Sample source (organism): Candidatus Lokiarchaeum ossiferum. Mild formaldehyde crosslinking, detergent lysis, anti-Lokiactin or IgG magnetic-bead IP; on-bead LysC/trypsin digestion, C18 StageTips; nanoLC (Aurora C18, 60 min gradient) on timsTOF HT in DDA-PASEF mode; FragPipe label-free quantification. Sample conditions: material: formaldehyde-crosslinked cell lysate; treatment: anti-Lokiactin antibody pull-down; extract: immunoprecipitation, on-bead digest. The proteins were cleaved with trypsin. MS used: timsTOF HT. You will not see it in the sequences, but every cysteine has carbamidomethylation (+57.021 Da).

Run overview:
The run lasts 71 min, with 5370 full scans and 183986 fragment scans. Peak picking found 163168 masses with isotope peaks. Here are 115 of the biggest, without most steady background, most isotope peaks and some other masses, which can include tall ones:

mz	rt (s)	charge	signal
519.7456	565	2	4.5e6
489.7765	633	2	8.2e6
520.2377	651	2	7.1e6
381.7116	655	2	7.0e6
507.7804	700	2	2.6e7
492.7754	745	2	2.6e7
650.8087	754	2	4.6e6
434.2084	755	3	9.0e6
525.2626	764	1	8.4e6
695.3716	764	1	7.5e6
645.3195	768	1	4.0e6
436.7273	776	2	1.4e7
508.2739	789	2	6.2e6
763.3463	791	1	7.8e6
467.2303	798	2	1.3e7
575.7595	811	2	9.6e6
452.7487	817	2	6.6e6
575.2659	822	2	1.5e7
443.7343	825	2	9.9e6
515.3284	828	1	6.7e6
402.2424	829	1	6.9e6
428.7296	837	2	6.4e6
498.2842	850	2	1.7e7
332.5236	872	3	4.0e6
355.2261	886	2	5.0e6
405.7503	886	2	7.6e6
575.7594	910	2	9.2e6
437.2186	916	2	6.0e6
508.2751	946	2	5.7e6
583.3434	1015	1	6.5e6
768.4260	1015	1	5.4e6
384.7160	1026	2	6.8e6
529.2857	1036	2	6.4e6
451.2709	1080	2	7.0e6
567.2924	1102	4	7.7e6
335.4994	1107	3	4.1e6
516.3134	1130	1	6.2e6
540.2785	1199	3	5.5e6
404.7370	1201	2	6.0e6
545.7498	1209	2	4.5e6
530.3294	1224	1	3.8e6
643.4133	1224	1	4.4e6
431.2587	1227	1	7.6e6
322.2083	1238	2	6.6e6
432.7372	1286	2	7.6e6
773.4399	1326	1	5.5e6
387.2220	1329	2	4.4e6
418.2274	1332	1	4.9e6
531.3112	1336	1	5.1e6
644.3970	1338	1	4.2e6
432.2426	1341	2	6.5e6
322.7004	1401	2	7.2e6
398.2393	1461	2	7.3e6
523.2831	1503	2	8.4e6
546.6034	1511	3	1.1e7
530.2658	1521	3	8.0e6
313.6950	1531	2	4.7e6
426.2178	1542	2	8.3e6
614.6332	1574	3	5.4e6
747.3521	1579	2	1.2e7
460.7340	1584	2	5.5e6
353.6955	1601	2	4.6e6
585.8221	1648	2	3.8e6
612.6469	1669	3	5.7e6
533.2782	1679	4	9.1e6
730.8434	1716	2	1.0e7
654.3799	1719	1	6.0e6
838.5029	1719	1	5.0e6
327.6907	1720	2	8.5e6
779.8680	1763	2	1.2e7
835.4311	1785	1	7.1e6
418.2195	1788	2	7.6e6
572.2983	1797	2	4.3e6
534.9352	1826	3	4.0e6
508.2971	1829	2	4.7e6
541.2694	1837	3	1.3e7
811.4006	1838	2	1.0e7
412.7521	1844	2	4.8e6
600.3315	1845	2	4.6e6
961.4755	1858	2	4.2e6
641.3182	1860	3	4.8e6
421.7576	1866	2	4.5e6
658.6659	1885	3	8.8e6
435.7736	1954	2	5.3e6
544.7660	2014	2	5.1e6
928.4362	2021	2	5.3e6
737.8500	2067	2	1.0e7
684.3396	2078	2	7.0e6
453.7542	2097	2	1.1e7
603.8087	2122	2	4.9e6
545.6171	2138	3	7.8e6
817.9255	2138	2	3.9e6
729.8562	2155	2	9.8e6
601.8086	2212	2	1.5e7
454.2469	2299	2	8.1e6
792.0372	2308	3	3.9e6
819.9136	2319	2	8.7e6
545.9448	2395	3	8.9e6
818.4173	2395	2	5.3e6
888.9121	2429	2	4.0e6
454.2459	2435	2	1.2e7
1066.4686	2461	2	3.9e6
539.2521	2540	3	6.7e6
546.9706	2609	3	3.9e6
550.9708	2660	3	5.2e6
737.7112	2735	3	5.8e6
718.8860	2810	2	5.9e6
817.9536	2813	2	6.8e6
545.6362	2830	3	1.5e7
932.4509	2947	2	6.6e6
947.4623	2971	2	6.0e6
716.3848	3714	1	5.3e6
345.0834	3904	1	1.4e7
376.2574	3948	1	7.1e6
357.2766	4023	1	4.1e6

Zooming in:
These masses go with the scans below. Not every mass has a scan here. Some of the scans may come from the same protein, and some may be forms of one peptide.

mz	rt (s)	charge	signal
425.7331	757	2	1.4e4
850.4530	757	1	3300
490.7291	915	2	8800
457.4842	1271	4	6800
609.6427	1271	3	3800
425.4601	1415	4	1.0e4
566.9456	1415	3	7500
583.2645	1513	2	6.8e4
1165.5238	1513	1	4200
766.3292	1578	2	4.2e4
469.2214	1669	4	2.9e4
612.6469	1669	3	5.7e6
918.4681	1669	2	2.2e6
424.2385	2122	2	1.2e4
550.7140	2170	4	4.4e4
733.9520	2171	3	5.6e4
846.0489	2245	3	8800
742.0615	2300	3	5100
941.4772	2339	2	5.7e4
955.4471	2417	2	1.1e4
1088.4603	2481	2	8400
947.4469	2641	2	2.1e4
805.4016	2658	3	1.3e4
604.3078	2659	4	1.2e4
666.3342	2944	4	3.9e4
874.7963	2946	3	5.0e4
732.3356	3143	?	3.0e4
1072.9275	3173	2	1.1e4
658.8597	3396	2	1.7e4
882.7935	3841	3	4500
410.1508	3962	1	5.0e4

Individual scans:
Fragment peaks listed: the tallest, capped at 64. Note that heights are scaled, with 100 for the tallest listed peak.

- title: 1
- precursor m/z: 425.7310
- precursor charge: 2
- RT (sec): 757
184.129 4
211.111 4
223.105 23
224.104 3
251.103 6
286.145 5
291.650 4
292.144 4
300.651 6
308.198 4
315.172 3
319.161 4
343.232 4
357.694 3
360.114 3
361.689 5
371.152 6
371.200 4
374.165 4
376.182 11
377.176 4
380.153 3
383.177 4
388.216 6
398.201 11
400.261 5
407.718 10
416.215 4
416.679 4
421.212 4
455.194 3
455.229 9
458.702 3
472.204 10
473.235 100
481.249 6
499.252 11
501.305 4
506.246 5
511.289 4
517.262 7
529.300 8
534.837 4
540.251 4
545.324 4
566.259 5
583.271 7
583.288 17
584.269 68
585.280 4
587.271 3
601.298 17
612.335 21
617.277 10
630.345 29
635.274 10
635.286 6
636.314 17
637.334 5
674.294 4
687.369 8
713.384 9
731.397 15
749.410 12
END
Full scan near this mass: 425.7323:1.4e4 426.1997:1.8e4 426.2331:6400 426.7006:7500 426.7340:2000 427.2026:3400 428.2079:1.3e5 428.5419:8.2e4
Interpreted peaks: 636.31 [y6+] | 749.41 [y7+ +L] | 343.23 [b3+ +TLK] | 400.26 [b4+ +G] | 529.30 [b5+ +E] | 630.35 [b6+ +T] | 731.40 [b7+ +T] | 511.29 [b5-H2O+] | 612.34 [b6-H2O+] | 713.38 [b7-H2O+] | 357.69 [b7-NH3++] | 501.31 [a5+] | 416.22 [KGET internal]
Candidates, best first:
* TLKGETTT: 99%

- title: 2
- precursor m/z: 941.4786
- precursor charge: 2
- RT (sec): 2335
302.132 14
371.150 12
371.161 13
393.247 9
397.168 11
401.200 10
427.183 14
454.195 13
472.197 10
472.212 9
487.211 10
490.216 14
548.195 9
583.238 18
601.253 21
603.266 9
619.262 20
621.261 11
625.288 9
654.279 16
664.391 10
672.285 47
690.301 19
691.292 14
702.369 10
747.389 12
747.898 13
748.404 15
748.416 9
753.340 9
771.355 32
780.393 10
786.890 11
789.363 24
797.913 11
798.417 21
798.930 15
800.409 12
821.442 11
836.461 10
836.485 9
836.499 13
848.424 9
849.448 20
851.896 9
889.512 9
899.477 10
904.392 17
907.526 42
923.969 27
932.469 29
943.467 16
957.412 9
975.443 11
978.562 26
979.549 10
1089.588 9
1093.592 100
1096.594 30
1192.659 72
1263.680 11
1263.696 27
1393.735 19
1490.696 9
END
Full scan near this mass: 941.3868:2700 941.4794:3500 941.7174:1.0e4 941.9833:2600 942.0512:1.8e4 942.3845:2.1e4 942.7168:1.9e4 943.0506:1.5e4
Interpreted peaks: 393.25 [y3+ +VFK] | 664.39 [y5+ +EK[+14.0157]] | 836.49 [y7+ +TA] | 907.53 [y8+ +A] | 978.56 [y9+ +A] | 1093.59 [y10+ +D] | 1192.66 [y11+ +V] | 1263.70 [y12+ +A] | 747.39 [y14++ +TE] | 797.91 [y15++ +T] | 490.22 [b5+] | 619.26 [b6+ +E] | 690.30 [b7+ +A] | 789.36 [b8+ +V] | 904.39 [b9+ +D] | 975.44 [b10+ +A] | 889.51 [y8-H2O+] | 371.16 [b4-H2O+] | 472.20 [b5-H2O+] | 601.25 [b6-H2O+] | 672.29 [b7-H2O+] | 771.36 [b8-H2O+] | 957.41 [b10-H2O+] | 932.47 [p-H2O++] | 302.13 [TEA internal]
Candidates, best first:
* GETTTEAVDAATAEK[+14.0157]VFK: 45%
* GETTTEAVDAATAE[+14.0157]KVFK: 40%

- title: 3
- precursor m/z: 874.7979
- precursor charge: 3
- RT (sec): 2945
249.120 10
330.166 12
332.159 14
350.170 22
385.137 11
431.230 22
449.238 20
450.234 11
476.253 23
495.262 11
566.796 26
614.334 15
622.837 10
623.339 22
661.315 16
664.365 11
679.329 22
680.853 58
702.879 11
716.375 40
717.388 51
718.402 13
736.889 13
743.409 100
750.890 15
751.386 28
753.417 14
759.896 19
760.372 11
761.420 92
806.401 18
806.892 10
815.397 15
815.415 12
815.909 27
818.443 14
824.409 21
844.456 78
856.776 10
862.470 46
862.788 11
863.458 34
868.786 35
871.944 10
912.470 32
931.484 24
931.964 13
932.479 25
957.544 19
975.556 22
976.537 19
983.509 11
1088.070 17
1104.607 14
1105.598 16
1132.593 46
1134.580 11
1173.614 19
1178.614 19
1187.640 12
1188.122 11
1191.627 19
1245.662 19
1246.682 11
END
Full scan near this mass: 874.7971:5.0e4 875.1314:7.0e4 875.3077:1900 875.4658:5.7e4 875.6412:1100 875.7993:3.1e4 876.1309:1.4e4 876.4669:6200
Interpreted peaks: 664.37 [y6+] | 761.42 [y7+ +P] | 862.47 [y8+ +T] | 975.56 [y9+ +L] | 1104.61 [y10+ +E] | 1191.63 [y11+ +S] | 1187.64 [y22++] | 249.12 [b2+ +TF] | 350.17 [b3+ +T] | 449.24 [b4+ +V] | 679.33 [b6+ +TE] | 1132.59 [b10+] | 566.80 [b10++] | 1245.66 [b11+ +I] | 623.34 [b11++] | 680.85 [b12++ +D] | 716.38 [b13++ +A] | 759.90 [b14++ +S] | 824.41 [b15++ +E] | 931.48 [b17++ +LT] | 476.25 [y4-H2O+] | 743.41 [y7-H2O+] | 844.46 [y8-H2O+] | 957.54 [y9-H2O+] | 1173.61 [y11-H2O+] | 622.84 [y12-H2O++] | 736.89 [y14-H2O++] | 1178.61 [y22-H2O++] | 332.16 [b3-H2O+] | 431.23 [b4-H2O+] | 661.32 [b6-H2O+] | 614.33 [b11-H2O++] | 750.89 [b14-H2O++] | 751.39 [b14-NH3++] | 815.40 [b15-H2O++] | 815.91 [b15-NH3++] | 871.94 [b16-H2O++] | 868.79 [p-H2O+++] | 330.17 [VTE internal]
Candidates, best first:
* TFTVTEKPEVIDASELTPAVT[-18.0106]TYK: 45%
* TFTVTEKPEVIDASELTPAVTT[-18.0106]YK: 45%

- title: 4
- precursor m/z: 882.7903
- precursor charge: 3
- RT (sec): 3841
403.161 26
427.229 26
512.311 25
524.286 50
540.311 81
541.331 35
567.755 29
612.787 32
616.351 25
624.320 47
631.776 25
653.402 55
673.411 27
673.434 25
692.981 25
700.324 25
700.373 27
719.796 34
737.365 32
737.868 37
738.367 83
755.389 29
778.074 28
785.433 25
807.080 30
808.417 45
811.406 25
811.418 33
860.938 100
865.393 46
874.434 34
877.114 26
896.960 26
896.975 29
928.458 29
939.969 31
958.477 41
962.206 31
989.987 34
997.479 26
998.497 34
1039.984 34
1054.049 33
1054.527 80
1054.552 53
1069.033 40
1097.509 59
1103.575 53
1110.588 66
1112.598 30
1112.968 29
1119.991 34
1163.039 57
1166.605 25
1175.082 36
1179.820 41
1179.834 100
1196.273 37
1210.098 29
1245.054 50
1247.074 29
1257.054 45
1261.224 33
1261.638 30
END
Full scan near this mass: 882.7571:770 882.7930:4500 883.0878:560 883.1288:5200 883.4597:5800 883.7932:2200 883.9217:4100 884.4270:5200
Interpreted peaks: 616.35 [y6+] | 737.87 [y15++] | 811.41 [y16++ +F] | 860.94 [y17++ +V] | 939.97 [y19++ +SA] | 997.48 [y20++ +D] | 1054.05 [y21++ +I] | 1110.59 [y22++ +L] | 1210.10 [y24++ +AQ] | 807.08 [y24+++] | 427.23 [b4+] | 540.31 [b5+ +L] | 653.40 [b6+ +I] | 877.11 [p-NH3+++] | 1054.55 [y21++ 13C]
Candidates, best first:
* NLAQLIDSAVFPGLQGGPHDNVNAAK: 90%

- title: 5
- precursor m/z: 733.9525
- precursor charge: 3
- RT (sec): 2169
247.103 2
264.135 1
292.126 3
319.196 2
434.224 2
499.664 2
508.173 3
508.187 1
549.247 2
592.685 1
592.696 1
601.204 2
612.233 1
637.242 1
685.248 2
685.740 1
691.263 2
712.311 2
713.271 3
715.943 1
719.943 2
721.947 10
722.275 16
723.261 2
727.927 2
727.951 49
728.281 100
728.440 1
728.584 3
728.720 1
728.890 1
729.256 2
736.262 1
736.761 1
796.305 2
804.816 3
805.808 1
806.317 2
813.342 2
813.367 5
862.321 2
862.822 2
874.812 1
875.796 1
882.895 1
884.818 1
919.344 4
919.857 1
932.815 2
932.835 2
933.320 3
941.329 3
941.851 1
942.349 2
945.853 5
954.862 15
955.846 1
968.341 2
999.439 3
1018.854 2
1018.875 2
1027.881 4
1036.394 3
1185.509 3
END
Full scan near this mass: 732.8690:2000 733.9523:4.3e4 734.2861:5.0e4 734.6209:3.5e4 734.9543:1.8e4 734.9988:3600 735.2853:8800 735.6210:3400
Interpreted peaks: 319.20 [y3+ +ATK] | 434.22 [y4+ +D] | 549.25 [y5+ +D] | 712.31 [y6+ +Y] | 813.37 [y7+ +T] | 999.44 [y8+ +W] | 612.23 [y10++ +GE[+37.9469]] | 804.82 [y14++] | 862.32 [y15++ +D] | 919.34 [y16++ +N] | 954.86 [y17++ +A] | 1036.39 [y18++ +Y] | 691.26 [y18+++] | 292.13 [b2+ +QY] | 796.31 [y14-NH3++] | 945.85 [y17-H2O++] | 1027.88 [y18-NH3++] | 264.14 [a2+] | 727.95 [p-H2O+++] | 728.28 [p-NH3+++] | 862.82 [y15++ 13C]
Candidates, best first:
* QYANDNGVDGEWTYDDATK plus a calcium ion in place of two protons (+37.947 Da), site not determined: 90%

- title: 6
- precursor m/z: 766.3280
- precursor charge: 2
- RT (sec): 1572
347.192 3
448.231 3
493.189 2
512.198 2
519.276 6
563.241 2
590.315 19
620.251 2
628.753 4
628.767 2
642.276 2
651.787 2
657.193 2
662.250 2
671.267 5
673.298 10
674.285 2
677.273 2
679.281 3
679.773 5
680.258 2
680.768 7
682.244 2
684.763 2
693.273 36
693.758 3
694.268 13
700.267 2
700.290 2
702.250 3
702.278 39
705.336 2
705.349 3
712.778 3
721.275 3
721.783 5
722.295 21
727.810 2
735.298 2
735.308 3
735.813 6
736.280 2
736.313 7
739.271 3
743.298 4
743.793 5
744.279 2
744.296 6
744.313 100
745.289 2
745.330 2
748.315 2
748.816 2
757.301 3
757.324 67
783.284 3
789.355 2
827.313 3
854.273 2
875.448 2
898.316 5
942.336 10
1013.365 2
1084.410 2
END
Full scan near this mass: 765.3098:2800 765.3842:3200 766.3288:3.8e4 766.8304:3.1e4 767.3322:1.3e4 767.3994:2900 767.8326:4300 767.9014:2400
Interpreted peaks: 347.19 [y3+ +AEK] | 519.28 [y5+ +AT] | 590.32 [y6+ +A] | 705.34 [y7+ +D] | 875.45 [y9+ +AV] | 673.30 [y13++] | 657.19 [b6+] | 827.31 [b8+ +AV] | 942.34 [b9+ +D] | 1013.37 [b10+ +A] | 1084.41 [b11+ +A] | 563.24 [y11-H2O++] | 757.32 [p-H2O++]
Candidates, best first:
* GETTTEAVDAATAEK plus a calcium ion in place of two protons (+37.947 Da), site not determined: 90%

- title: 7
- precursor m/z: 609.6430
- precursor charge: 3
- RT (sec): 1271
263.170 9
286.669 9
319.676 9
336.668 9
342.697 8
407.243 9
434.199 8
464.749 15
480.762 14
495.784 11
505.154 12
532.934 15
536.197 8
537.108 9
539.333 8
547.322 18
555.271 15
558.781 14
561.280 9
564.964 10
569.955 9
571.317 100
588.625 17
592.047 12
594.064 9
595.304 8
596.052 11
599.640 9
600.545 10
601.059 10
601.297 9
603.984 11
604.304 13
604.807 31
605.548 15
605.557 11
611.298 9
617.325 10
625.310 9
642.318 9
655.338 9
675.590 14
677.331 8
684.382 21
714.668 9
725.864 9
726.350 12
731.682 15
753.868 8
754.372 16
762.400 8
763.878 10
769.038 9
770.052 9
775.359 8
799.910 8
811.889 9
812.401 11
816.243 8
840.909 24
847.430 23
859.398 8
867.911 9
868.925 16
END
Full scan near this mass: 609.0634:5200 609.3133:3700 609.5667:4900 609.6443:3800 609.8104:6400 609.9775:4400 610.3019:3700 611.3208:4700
Interpreted peaks: 547.32 [y5+] | 684.38 [y6+ +H] | 342.70 [y6++] | 847.43 [y7+ +Y] | 480.76 [y8++ +L] | 434.20 [b7++] | 840.91 [b14++]
Candidates, best first:
* TEDRLHDLYHANSKK: 90%

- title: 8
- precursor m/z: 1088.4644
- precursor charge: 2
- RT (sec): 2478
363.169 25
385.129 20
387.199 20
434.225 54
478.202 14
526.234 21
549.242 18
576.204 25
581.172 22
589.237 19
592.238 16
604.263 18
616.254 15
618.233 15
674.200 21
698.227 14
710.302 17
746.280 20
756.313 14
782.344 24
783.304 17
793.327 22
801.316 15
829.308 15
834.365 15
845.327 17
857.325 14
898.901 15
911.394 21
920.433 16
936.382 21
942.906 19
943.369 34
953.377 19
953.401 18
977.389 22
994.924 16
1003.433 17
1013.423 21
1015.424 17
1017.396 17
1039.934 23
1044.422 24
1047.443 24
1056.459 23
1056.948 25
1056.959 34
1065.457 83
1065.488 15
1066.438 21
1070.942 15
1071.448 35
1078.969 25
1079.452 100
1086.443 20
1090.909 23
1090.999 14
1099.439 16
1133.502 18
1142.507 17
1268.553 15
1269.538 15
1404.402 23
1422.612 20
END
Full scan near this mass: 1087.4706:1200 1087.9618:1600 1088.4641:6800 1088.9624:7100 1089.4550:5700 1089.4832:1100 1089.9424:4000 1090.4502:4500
Interpreted peaks: 434.23 [y4+] | 549.24 [y5+ +D] | 1142.51 [y9+] | 942.91 [y17++] | 363.17 [b3+ +QYA] | 592.24 [b5+ +ND] | 977.39 [b9+] | 1015.42 [y18-H2O++] | 746.28 [b7-NH3+] | 845.33 [b8-NH3+] | 1017.40 [b10-NH3+] | 1079.45 [p-H2O++]
Candidates, best first:
* QYANDNGVDGE[+14.0157]WTYDDATK: 20%
* QYANDNGVDGEWTYD[+14.0157]DATK: 15%

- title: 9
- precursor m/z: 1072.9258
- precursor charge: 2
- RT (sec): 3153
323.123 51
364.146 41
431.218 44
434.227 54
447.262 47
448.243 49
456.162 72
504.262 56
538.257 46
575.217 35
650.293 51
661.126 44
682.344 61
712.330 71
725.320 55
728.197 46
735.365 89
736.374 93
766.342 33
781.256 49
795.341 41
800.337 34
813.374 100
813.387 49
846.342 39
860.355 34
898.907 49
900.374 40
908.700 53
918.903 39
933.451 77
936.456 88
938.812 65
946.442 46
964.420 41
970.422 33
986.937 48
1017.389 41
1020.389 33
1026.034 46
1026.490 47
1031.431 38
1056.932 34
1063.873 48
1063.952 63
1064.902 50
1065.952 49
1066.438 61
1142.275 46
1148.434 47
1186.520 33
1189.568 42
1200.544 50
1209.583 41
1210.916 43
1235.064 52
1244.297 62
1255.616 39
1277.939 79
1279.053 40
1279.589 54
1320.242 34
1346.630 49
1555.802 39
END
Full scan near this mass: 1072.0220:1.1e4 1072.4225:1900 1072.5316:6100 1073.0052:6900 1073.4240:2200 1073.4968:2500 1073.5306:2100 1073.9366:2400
Interpreted peaks: 434.23 [y4+] | 813.37 [y7+ +TYD] | 1017.39 [b10+] | 795.34 [y7-H2O+] | 575.22 [b5-NH3+] | 1063.95 [p-H2O++]
Candidates, best first:
* QYANDN[-17.0265]GVDGEWTYDDATK: 15%
* QYAN[-17.0265]DNGVDGEWTYDDATK: 10%
* Q[-17.0265]YANDNGVDGEWTYDDATK: 5%

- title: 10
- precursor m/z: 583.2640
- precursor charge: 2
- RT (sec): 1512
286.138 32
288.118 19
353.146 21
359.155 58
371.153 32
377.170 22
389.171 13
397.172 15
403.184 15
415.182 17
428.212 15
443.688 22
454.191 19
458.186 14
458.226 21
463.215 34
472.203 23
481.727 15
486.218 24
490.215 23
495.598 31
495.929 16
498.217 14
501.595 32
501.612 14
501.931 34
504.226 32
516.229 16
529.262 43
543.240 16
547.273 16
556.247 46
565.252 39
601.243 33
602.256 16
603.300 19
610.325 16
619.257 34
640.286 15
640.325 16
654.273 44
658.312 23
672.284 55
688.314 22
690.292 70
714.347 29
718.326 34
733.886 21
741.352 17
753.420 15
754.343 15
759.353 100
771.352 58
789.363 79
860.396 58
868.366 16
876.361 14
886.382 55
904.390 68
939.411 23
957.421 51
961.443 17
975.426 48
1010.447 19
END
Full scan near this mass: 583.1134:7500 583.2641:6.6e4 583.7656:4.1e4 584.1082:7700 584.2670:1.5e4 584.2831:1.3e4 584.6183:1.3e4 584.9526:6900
Interpreted peaks: 377.17 [y4+] | 547.27 [y6+ +AV] | 288.12 [b3+ +GET] | 389.17 [b4+ +T] | 490.22 [b5+ +T] | 619.26 [b6+ +E] | 690.29 [b7+ +A] | 789.36 [b8+ +V] | 904.39 [b9+ +D] | 975.43 [b10+ +A] | 359.16 [y4-H2O+] | 458.23 [y5-H2O+] | 529.26 [y6-H2O+] | 759.35 [y8-H2O+] | 860.40 [y9-H2O+] | 961.44 [y10-H2O+] | 371.15 [b4-H2O+] | 472.20 [b5-H2O+] | 601.24 [b6-H2O+] | 672.28 [b7-H2O+] | 771.35 [b8-H2O+] | 886.38 [b9-H2O+] | 957.42 [b10-H2O+] | 286.14 [AVD internal] | 403.18 [TTEA internal] | 415.18 [EAVD internal]
Candidates, best first:
* GETTTEAVDAAT: 99%

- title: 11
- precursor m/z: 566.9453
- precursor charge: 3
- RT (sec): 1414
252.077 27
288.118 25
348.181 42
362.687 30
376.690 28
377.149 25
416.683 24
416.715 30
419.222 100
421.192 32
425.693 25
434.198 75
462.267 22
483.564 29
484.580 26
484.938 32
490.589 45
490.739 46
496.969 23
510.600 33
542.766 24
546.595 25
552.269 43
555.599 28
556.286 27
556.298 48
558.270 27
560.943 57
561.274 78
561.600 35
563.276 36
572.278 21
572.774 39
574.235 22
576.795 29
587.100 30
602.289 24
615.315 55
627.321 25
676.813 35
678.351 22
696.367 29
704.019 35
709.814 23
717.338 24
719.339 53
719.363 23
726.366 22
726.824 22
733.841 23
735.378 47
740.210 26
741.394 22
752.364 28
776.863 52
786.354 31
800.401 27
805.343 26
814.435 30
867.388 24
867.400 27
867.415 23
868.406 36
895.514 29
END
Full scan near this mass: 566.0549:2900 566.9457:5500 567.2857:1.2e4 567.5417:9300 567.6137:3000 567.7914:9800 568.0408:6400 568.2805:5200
Relative to scan 7, the neutral mass is about 128.09 Da lighter. Recurring here: that scan's b7++. Shifted by that mass, divided by the ion's charge: scan 7's b14++ to 776.86 (b13++ here), y5+ to 419.22 (y4+ here), y6+ to 556.29 (y5+ here), y7+ to 719.34 (y6+ here), y8++ to 416.72 (y7++ here).
Interpreted peaks: 348.18 [y3+ +NSK] | 419.22 [y4+ +A] | 556.29 [y5+ +H] | 719.34 [y6+ +Y] | 416.72 [y7++ +L] | 542.77 [y9++ +HD] | 615.32 [b5+] | 752.36 [b6+ +H] | 376.69 [b6++] | 867.40 [b7+ +D] | 434.20 [b7++] | 490.74 [b8++ +L] | 572.28 [b9++ +Y] | 776.86 [b13++] | 814.44 [y7-H2O+] | 726.37 [y12-NH3++] | 425.69 [b7-NH3++] | 563.28 [b9-H2O++] | 560.94 [p-H2O+++] | 561.27 [p-NH3+++]
Candidates, best first:
* TEDRLHDLYHANSK: 99%

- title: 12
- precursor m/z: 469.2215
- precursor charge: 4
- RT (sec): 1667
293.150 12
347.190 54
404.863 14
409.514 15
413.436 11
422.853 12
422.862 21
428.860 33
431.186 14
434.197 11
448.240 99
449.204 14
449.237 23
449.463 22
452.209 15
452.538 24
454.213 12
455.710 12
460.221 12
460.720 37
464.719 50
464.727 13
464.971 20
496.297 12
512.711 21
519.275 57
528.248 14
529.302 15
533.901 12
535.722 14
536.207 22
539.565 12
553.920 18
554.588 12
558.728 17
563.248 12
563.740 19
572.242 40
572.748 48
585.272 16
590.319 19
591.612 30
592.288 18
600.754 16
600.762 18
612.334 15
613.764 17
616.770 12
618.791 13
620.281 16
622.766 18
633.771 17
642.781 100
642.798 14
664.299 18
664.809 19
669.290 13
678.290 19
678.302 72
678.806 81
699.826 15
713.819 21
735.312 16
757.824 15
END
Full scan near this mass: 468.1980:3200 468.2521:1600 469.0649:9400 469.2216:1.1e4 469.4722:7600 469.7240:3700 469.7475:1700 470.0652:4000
Against scan 6, the neutral mass is about 342.22 Da heavier. Recurring here: scan 6's y3+, y5+ and y6+.
Interpreted peaks: 347.19 [y3+ +AEK] | 448.24 [y4+ +T] | 519.28 [y5+ +A] | 590.32 [y6+ +A] | 572.24 [y11++] | 622.77 [y12++ +T] | 553.92 [y16+++] | 591.61 [y17+++ +L] | 529.30 [b5+] | 585.27 [b11++] | 642.78 [b12++ +D] | 678.30 [b13++ +A] | 713.82 [b14++ +A] | 512.71 [y10-H2O++] | 563.25 [y11-H2O++] | 563.74 [y11-NH3++] | 613.76 [y12-H2O++] | 664.30 [y13-H2O++] | 757.82 [y15-NH3++] | 612.33 [b6-H2O+] | 633.77 [b12-H2O++] | 669.29 [b13-H2O++] | 464.72 [p-H2O++++] | 464.97 [p-NH3++++] | 572.75 [y11++ 13C] | 678.81 [b13++ 13C]
Candidates, best first:
* TLKGETTTEAVDAATAEK, carrying a calcium ion in place of two protons (+37.947 Da) at an undetermined site: 90%

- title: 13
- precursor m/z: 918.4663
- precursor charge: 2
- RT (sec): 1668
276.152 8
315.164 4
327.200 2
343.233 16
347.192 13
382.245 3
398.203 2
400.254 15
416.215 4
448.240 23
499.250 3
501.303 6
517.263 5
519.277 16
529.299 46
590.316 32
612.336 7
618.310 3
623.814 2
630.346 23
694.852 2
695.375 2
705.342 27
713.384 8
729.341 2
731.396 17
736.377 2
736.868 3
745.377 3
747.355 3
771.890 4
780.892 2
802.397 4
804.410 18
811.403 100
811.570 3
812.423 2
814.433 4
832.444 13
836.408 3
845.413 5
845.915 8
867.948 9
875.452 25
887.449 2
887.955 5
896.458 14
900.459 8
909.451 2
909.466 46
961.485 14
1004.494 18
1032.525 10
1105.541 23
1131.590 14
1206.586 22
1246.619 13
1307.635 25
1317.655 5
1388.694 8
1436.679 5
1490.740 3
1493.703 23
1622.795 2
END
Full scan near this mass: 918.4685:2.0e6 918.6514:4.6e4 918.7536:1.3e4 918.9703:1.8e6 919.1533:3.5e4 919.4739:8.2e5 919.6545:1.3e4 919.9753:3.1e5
Compared with scan 12, the neutral mass is about 37.94 Da lighter. Shared peaks include that scan's b5+, y3+, y4+, y5+ and y6+. Moved by the same mass, divided by the ion's charge: that scan's b12++ to 623.81, b14++ to 694.85.
Interpreted peaks: 276.15 [y2+ +EK] | 347.19 [y3+ +A] | 448.24 [y4+ +T] | 519.28 [y5+ +A] | 590.32 [y6+ +A] | 705.34 [y7+ +D] | 804.41 [y8+ +V] | 875.45 [y9+ +A] | 1004.49 [y10+ +E] | 1105.54 [y11+ +T] | 1206.59 [y12+ +T] | 1307.64 [y13+ +T] | 1436.68 [y14+ +E] | 1493.70 [y15+ +G] | 747.36 [y15++] | 811.40 [y16++ +K] | 867.95 [y17++ +L] | 343.23 [b3+ +TLK] | 400.25 [b4+ +G] | 529.30 [b5+ +E] | 630.35 [b6+ +T] | 731.40 [b7+ +T] | 832.44 [b8+ +T] | 961.49 [b9+ +E] | 1032.53 [b10+ +A] | 1131.59 [b11+ +V] | 1246.62 [b12+ +D] | 623.81 [b12++] | 1317.66 [b13+ +A] | 1388.69 [b14+ +A] | 694.85 [b14++] | 745.38 [b15++ +T] | 780.89 [b16++ +A] | 845.41 [b17++ +E] | 802.40 [y16-H2O++] | 382.25 [b4-H2O+] | 612.34 [b6-H2O+] | 713.38 [b7-H2O+] | 814.43 [b8-H2O+] | 736.38 [b15-H2O++] | 736.87 [b15-NH3++] | 771.89 [b16-H2O++] | 836.41 [b17-H2O++] | 501.30 [a5+] | 909.47 [p-H2O++] | 416.22 [KGET internal] | 845.92 [b17++ 13C]
Candidates, best first:
* TLKGETTTEAVDAATAEK: 99%

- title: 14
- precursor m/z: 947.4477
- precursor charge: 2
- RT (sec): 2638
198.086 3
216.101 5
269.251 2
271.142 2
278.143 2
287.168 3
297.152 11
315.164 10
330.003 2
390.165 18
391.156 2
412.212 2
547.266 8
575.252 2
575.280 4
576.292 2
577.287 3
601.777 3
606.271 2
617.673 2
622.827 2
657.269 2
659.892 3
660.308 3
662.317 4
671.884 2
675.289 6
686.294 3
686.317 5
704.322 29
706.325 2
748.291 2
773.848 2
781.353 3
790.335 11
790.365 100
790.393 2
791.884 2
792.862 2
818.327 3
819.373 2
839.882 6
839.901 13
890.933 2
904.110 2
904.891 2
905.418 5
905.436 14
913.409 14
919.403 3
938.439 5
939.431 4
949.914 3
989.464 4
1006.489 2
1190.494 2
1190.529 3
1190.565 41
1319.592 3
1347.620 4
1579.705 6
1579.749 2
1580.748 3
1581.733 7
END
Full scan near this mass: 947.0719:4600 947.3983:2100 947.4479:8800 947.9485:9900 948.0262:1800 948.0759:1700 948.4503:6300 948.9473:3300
Interpreted peaks: 547.27 [y5+] | 905.44 [y8+ +PFN] | 1006.49 [y9+ +T] | 1190.57 [y11+ +PS] | 1319.59 [y12+ +E] | 660.31 [y12++] | 1579.71 [y14+ +PY] | 790.37 [y14++] | 839.90 [y15++ +V] | 216.10 [b2+ +NT] | 315.16 [b3+ +V] | 412.21 [b4+ +P] | 575.28 [b5+ +Y] | 704.32 [b6+ +E] | 989.46 [b9+ +PST] | 1347.62 [b12+ +PFN] | 781.35 [y14-H2O++] | 198.09 [b2-H2O+] | 297.15 [b3-H2O+] | 686.32 [b6-H2O+] | 287.17 [a3+] | 938.44 [p-H2O++] | 390.17 [PYE internal]
Candidates, best first:
* NTVPYEPSTPFNPSGMR: 99%

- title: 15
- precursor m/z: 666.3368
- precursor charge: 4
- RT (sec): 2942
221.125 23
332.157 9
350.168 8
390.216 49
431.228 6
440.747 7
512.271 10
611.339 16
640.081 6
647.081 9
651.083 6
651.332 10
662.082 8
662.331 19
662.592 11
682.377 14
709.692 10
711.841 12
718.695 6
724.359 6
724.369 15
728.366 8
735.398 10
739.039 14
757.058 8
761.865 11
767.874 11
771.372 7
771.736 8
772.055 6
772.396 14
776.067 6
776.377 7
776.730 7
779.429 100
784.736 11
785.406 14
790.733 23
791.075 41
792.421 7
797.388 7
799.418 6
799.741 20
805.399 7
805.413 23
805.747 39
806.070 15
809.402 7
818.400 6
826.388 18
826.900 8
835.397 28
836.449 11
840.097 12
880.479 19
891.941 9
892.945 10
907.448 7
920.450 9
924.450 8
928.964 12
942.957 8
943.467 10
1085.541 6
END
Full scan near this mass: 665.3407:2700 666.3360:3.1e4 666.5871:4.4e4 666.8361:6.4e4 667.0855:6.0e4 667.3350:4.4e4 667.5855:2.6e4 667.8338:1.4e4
Interpreted peaks: 512.27 [y4+] | 611.34 [y5+ +V] | 682.38 [y6+ +A] | 779.43 [y7+ +P] | 390.22 [y7++] | 880.48 [y8+ +T] | 440.75 [y8++] | 771.74 [y21+++] | 805.41 [y22+++ +T] | 350.17 [b3+ +TFT] | 835.40 [b15++] | 891.94 [b16++ +L] | 332.16 [b3-H2O+] | 431.23 [b4-H2O+] | 761.87 [b14-H2O++] | 826.39 [b15-H2O++] | 221.13 [a2+] | 662.08 [p-NH3++++] | 662.33 [p-NH3++++ 13C] | 805.75 [y22+++ 13C]
Candidates, best first:
* TFTVTEKPEVIDASELTPAVTTYK plus a sodium ion in place of a proton (+21.982 Da), site not determined: 40%

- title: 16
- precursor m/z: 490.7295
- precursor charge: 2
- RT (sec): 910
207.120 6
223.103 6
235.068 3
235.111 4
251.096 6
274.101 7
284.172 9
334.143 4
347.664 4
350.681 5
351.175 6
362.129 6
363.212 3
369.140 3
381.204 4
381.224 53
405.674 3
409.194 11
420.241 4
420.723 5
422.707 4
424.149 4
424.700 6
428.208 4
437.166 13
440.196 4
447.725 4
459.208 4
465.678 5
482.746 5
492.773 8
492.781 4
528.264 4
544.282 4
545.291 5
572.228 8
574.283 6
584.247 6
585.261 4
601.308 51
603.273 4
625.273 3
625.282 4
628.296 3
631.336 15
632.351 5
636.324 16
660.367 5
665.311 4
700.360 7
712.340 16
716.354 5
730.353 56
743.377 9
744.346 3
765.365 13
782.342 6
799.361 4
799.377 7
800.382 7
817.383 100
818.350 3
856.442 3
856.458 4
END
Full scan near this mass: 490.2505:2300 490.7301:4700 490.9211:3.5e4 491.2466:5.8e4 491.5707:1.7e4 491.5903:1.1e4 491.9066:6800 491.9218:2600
Interpreted peaks: 284.17 [y2+ +HK] | 381.22 [y3+ +P] | 544.28 [y4+ +Y] | 601.31 [y5+ +G] | 730.35 [y6+ +E] | 817.38 [y7+ +S] | 409.19 [y7++] | 437.17 [b4+] | 363.21 [y3-H2O+] | 712.34 [y6-H2O+] | 799.38 [y7-H2O+] | 274.10 [SEG internal]
Candidates, best first:
* YSEGYPHK: 99%

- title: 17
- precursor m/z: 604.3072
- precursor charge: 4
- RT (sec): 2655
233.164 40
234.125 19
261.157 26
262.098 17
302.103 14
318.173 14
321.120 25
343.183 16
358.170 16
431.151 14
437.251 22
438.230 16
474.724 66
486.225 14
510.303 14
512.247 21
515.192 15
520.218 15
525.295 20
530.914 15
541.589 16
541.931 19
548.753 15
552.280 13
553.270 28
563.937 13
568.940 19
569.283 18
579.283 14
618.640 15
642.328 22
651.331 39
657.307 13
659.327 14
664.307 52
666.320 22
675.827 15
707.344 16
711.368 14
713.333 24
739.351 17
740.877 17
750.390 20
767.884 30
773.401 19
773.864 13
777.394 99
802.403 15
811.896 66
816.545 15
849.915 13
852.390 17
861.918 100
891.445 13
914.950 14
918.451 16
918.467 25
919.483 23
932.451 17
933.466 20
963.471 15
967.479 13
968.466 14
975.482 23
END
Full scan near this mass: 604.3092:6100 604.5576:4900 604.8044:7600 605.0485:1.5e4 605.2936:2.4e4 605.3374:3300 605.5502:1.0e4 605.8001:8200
Interpreted peaks: 438.23 [y4+] | 552.28 [y5+ +N] | 932.45 [y9+] | 642.33 [y12++ +LTH] | 767.88 [y15++ +GGH] | 512.25 [y15+++] | 861.92 [y17++ +TS] | 918.47 [y18++ +L] | 975.48 [y19++ +N] | 261.16 [b2+ +FL] | 579.28 [b5+ +GFN] | 802.40 [y16-H2O++] | 919.48 [b9-H2O+] | 233.16 [a2+]
Candidates, best first:
* FLGFNLTSGGHLTHGSHVNFSGK: 90%

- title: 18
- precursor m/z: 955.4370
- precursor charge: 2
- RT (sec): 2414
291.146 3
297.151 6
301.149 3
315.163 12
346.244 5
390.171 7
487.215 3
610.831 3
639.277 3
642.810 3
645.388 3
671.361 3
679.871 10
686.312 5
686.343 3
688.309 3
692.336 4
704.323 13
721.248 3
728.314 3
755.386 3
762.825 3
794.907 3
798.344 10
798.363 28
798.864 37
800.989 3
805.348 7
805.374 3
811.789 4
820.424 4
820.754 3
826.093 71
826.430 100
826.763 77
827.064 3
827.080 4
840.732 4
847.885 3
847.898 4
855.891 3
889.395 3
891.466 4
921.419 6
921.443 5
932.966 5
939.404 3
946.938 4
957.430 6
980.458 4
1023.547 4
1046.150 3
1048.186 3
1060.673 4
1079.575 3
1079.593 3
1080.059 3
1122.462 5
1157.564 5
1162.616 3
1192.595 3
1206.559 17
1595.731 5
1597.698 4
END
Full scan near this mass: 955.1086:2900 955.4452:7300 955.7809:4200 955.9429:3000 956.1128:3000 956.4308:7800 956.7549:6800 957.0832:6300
Against scan 14, the neutral mass is about 15.98 Da heavier. Shared peaks include that scan's b3+ and b6+. Shifted by that mass, divided by the ion's charge: scan 14's y8+ to 921.42, y11+ to 1206.56, y14++ to 798.36, y15++ to 847.90.
Interpreted peaks: 921.42 [y8+] | 1206.56 [y11+ +PST] | 1595.73 [y14+ +PYE] | 798.36 [y14++] | 847.90 [y15++ +V] | 315.16 [b3+ +NTV] | 704.32 [b6+ +PYE] | 297.15 [b3-H2O+] | 686.31 [b6-H2O+] | 946.94 [p-NH3++] | 798.86 [y14++ 13C]
Candidates, best first:
* NTVPYEPSTPFNPSGM[+15.9949]R: 90%

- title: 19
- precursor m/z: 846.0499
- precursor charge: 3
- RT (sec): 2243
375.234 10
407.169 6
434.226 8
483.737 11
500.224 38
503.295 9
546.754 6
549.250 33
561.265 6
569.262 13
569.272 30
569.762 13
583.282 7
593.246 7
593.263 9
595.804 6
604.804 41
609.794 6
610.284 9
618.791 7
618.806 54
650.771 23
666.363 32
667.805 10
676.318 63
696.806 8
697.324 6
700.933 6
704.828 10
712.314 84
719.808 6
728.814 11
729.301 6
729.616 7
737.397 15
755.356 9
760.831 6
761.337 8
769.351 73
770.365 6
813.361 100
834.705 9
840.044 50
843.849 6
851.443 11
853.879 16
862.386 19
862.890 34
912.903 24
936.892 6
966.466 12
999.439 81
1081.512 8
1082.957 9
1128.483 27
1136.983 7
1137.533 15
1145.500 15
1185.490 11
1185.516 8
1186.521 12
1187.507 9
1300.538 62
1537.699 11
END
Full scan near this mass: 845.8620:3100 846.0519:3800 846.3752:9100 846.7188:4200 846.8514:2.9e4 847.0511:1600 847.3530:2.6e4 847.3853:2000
Against scan 5, this peptide measures about 336.29 Da heavier. Shared peaks include scan 5's y4+, y5+, y6+, y7+ and y8+.
Interpreted peaks: 434.23 [y4+] | 549.25 [y5+ +D] | 712.31 [y6+ +Y] | 813.36 [y7+ +T] | 999.44 [y8+ +W] | 500.22 [y8++] | 1128.48 [y9+ +E] | 1185.52 [y10+ +G] | 593.26 [y10++] | 1300.54 [y11+ +D] | 650.77 [y11++] | 728.81 [y13++ +GV] | 1145.50 [y20++] | 375.23 [b3+ +VFK] | 503.30 [b4+ +Q] | 666.36 [b5+ +Y] | 737.40 [b6+ +A] | 851.44 [b7+ +N] | 966.47 [b8+ +D] | 483.74 [b8++] | 1137.53 [b10+ +NG] | 569.27 [b10++] | 618.81 [b11++ +V] | 676.32 [b12++ +D] | 704.83 [b13++ +G] | 1537.70 [b14+ +E] | 769.35 [b14++] | 862.39 [b15++ +W] | 912.90 [b16++ +T] | 719.81 [y13-H2O++] | 1136.98 [y20-NH3++] | 609.79 [b11-H2O++] | 610.28 [b11-NH3++] | 667.81 [b12-NH3++] | 760.83 [b14-NH3++] | 853.88 [b15-NH3++] | 1186.52 [b21-H2O++] | 840.04 [p-H2O+++] | 761.34 [b14-NH3++ 13C] | 862.89 [b15++ 13C]
Candidates, best first:
* VFKQYANDNGVDGEWTYDDATK: 99%

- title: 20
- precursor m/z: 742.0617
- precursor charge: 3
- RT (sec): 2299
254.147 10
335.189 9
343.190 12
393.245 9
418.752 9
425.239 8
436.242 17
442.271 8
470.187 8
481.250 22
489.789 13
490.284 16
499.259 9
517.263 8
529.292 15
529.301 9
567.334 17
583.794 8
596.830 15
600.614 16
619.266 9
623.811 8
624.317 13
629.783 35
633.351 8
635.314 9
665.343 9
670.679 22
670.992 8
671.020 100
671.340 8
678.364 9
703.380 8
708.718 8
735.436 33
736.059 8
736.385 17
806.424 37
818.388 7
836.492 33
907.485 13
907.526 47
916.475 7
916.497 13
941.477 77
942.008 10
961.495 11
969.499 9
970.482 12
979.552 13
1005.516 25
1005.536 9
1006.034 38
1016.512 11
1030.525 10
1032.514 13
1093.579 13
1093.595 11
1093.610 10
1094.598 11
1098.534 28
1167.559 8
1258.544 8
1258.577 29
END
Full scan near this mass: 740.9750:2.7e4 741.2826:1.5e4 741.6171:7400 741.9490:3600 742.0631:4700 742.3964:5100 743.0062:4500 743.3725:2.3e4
Interpreted peaks: 393.25 [y3+ +VFK] | 735.44 [y6+ +AEK[+14.0157]] | 836.49 [y7+ +T] | 418.75 [y7++] | 907.53 [y8+ +A] | 489.79 [y9++ +A] | 1093.60 [y10+ +D] | 596.83 [y11++ +V] | 941.48 [y18++] | 1005.52 [y19++ +K] | 529.30 [b5+] | 961.50 [b9+] | 481.25 [b9++] | 1032.51 [b10+ +A] | 623.81 [b12++ +VD] | 916.48 [b18++] | 1030.53 [b20-H2O++] | 736.06 [p-H2O+++] | 736.39 [p-NH3+++] | 442.27 [AEK[+14.0157]V internal] | 1094.60 [y10+ 13C]
Candidates, best first:
* TLKGETTTEAVDAATAEK[+14.0157]VFK: 45%
* TLKGETTTEAVDAATAE[+14.0157]KVFK: 40%

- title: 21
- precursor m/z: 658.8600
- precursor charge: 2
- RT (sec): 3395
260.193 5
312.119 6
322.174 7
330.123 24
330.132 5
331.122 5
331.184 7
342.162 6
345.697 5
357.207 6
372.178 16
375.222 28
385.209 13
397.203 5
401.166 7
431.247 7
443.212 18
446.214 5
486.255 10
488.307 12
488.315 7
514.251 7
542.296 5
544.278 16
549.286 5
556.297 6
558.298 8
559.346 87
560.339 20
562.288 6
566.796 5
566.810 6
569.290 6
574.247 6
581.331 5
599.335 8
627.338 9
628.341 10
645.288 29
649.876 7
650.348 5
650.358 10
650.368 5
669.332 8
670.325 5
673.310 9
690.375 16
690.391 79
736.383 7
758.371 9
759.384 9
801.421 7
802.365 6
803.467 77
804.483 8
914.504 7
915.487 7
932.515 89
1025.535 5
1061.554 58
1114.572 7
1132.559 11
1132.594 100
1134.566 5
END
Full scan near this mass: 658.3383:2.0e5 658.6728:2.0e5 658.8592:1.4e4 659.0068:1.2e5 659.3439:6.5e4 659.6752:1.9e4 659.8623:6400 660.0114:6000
Interpreted peaks: 260.19 [y2+ +IK] | 375.22 [y3+ +D] | 488.31 [y4+ +L] | 559.35 [y5+ +A] | 690.39 [y6+ +M] | 345.70 [y6++] | 803.47 [y7+ +L] | 932.52 [y8+ +E] | 1061.55 [y9+ +E] | 1132.59 [y10+ +A] | 566.80 [y10++] | 385.21 [b4+] | 514.25 [b5+ +E] | 627.34 [b6+ +L] | 758.37 [b7+ +M] | 357.21 [y3-H2O+] | 914.50 [y8-H2O+] | 915.49 [y8-NH3+] | 1114.57 [y10-H2O+] | 486.26 [a5+] | 650.35 [p-NH3++] | 312.12 [AEE-H2O internal] | 330.13 [AEE internal] | 372.18 [EEL internal] | 443.21 [LAEE internal]
Candidates, best first:
* ALAEELMALDIK: 99%

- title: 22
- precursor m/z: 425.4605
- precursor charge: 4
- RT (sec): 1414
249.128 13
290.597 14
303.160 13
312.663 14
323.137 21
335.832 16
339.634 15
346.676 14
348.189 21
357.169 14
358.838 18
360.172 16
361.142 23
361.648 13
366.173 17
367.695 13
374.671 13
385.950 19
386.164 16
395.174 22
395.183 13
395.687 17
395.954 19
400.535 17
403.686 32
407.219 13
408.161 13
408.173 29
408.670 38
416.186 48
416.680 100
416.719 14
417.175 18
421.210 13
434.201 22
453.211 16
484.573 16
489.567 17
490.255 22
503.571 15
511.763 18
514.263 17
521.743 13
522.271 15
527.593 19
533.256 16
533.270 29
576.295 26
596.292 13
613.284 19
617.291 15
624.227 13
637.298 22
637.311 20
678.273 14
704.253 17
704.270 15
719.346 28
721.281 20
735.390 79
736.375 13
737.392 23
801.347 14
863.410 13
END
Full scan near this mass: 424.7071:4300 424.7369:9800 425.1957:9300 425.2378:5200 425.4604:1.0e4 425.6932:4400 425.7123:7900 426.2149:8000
Same neutral mass as scan 11, in a different charge state and at about the same time. Shared peaks include that scan's b7++, y3+, y6+ and y7++.
Interpreted peaks: 348.19 [y3+ +NSK] | 719.35 [y6+ +YHA] | 360.17 [y6++] | 416.72 [y7++ +L] | 490.26 [y12+++] | 533.26 [y13+++ +E] | 434.20 [b7++] | 421.21 [p-NH3++++]
Candidates, best first:
* TEDRLHDLYHANSK: 90%

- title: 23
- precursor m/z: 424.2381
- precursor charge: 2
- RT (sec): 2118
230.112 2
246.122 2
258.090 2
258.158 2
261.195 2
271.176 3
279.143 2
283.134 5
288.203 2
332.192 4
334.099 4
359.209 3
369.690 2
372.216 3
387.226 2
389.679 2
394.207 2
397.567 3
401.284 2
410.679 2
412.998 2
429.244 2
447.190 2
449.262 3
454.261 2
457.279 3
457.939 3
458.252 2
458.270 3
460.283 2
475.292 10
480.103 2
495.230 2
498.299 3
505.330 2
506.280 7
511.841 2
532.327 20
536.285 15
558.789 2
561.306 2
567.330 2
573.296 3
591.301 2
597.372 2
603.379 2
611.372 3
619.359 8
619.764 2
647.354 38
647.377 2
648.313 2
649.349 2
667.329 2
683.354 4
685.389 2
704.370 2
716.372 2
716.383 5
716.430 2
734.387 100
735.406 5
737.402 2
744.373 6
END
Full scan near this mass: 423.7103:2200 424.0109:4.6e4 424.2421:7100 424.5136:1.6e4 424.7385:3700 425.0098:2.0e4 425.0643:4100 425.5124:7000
Interpreted peaks: 288.20 [y2+ +LR] | 401.28 [y3+ +I] | 532.33 [y4+ +M] | 647.35 [y5+ +D] | 734.39 [y6+ +S] | 447.19 [b4+] | 271.18 [y2-NH3+] | 716.37 [y6-H2O+]
Candidates, best first:
* ISDMILR: 90%

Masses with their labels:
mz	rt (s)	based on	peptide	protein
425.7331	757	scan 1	TLKGETTT	spg of Streptococcus sp., a contaminant
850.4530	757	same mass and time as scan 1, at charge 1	TLKGETTT	spg of Streptococcus sp., a contaminant
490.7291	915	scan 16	YSEGYPHK	glyA
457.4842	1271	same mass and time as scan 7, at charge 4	TEDRLHDLYHANSKK	glyA
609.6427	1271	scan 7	TEDRLHDLYHANSKK	glyA
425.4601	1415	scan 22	TEDRLHDLYHANSK	glyA
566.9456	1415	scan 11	TEDRLHDLYHANSK	glyA
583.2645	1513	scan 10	GETTTEAVDAAT	spg of Streptococcus sp., a contaminant
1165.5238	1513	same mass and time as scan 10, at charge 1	GETTTEAVDAAT	spg of Streptococcus sp., a contaminant
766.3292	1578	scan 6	GETTTEAVDAATAEK and a calcium ion in place of two protons (+37.947 Da), position not fixed by the fragments	spg of Streptococcus sp., a contaminant
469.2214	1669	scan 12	TLKGETTTEAVDAATAEK with a calcium ion in place of two protons (+37.947 Da); the site is not settled	spg of Streptococcus sp., a contaminant
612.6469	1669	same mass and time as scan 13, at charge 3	TLKGETTTEAVDAATAEK	spg of Streptococcus sp., a contaminant
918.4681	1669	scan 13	TLKGETTTEAVDAATAEK	spg of Streptococcus sp., a contaminant
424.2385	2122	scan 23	ISDMILR	glyA
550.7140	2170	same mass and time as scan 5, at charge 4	QYANDNGVDGEWTYDDATK with a calcium ion in place of two protons (+37.947 Da); the site is not settled	spg of Streptococcus sp., a contaminant
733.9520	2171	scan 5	QYANDNGVDGEWTYDDATK + a calcium ion in place of two protons (+37.947 Da) (site open)	spg of Streptococcus sp., a contaminant
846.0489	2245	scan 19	VFKQYANDNGVDGEWTYDDATK	spg of Streptococcus sp., a contaminant
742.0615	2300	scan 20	TLKGETTTEAVDAATAEK[+14.0157]VFK (site uncertain)	spg of Streptococcus sp., a contaminant
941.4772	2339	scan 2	GETTTEAVDAATAEK[+14.0157]VFK (site uncertain)	spg of Streptococcus sp., a contaminant
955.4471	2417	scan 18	NTVPYEPSTPFNPSGM[+15.9949]R	glyA
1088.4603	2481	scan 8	QYANDNGVDGE[+14.0157]WTYDDATK (only a guess)	spg of Streptococcus sp., a contaminant, if the peptide is right
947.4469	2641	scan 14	NTVPYEPSTPFNPSGMR	glyA
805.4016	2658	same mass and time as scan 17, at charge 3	FLGFNLTSGGHLTHGSHVNFSGK	glyA
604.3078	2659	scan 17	FLGFNLTSGGHLTHGSHVNFSGK	glyA
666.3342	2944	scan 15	TFTVTEKPEVIDASELTPAVTTYK + a sodium ion in place of a proton (+21.982 Da) (site open) (only a guess)	spg of Streptococcus sp., a contaminant, if the peptide is right
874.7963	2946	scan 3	TFTVTEKPEVIDASELTPAVT[-18.0106]TYK (site uncertain)	spg of Streptococcus sp., a contaminant
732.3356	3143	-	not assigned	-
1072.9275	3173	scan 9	QYANDN[-17.0265]GVDGEWTYDDATK (only a guess)	spg of Streptococcus sp., a contaminant, if the peptide is right
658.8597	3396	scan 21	ALAEELMALDIK	glyA
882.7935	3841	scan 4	NLAQLIDSAVFPGLQGGPHDNVNAAK	glyA
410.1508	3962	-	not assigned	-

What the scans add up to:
- Scans 1, 2, 3, 5, 6, 10, 12, 13, 19 and 20: 9 peptides of Immunoglobulin G-binding protein G (spg, P06654, Streptococcus sp.), a common contaminant. These scans cover residues 237-300 of its 448 residues. Scans 8, 9 and 15 may belong here too.
- Scans 4, 7, 11, 14, 16, 17, 18, 21, 22 and 23: 8 peptides of Serine hydroxymethyltransferase (glyA, A0ABY6HW69). These scans cover residues 14-20, 54-61, 115-137, 243-283, 308-319 and 360-376 of its 436 residues.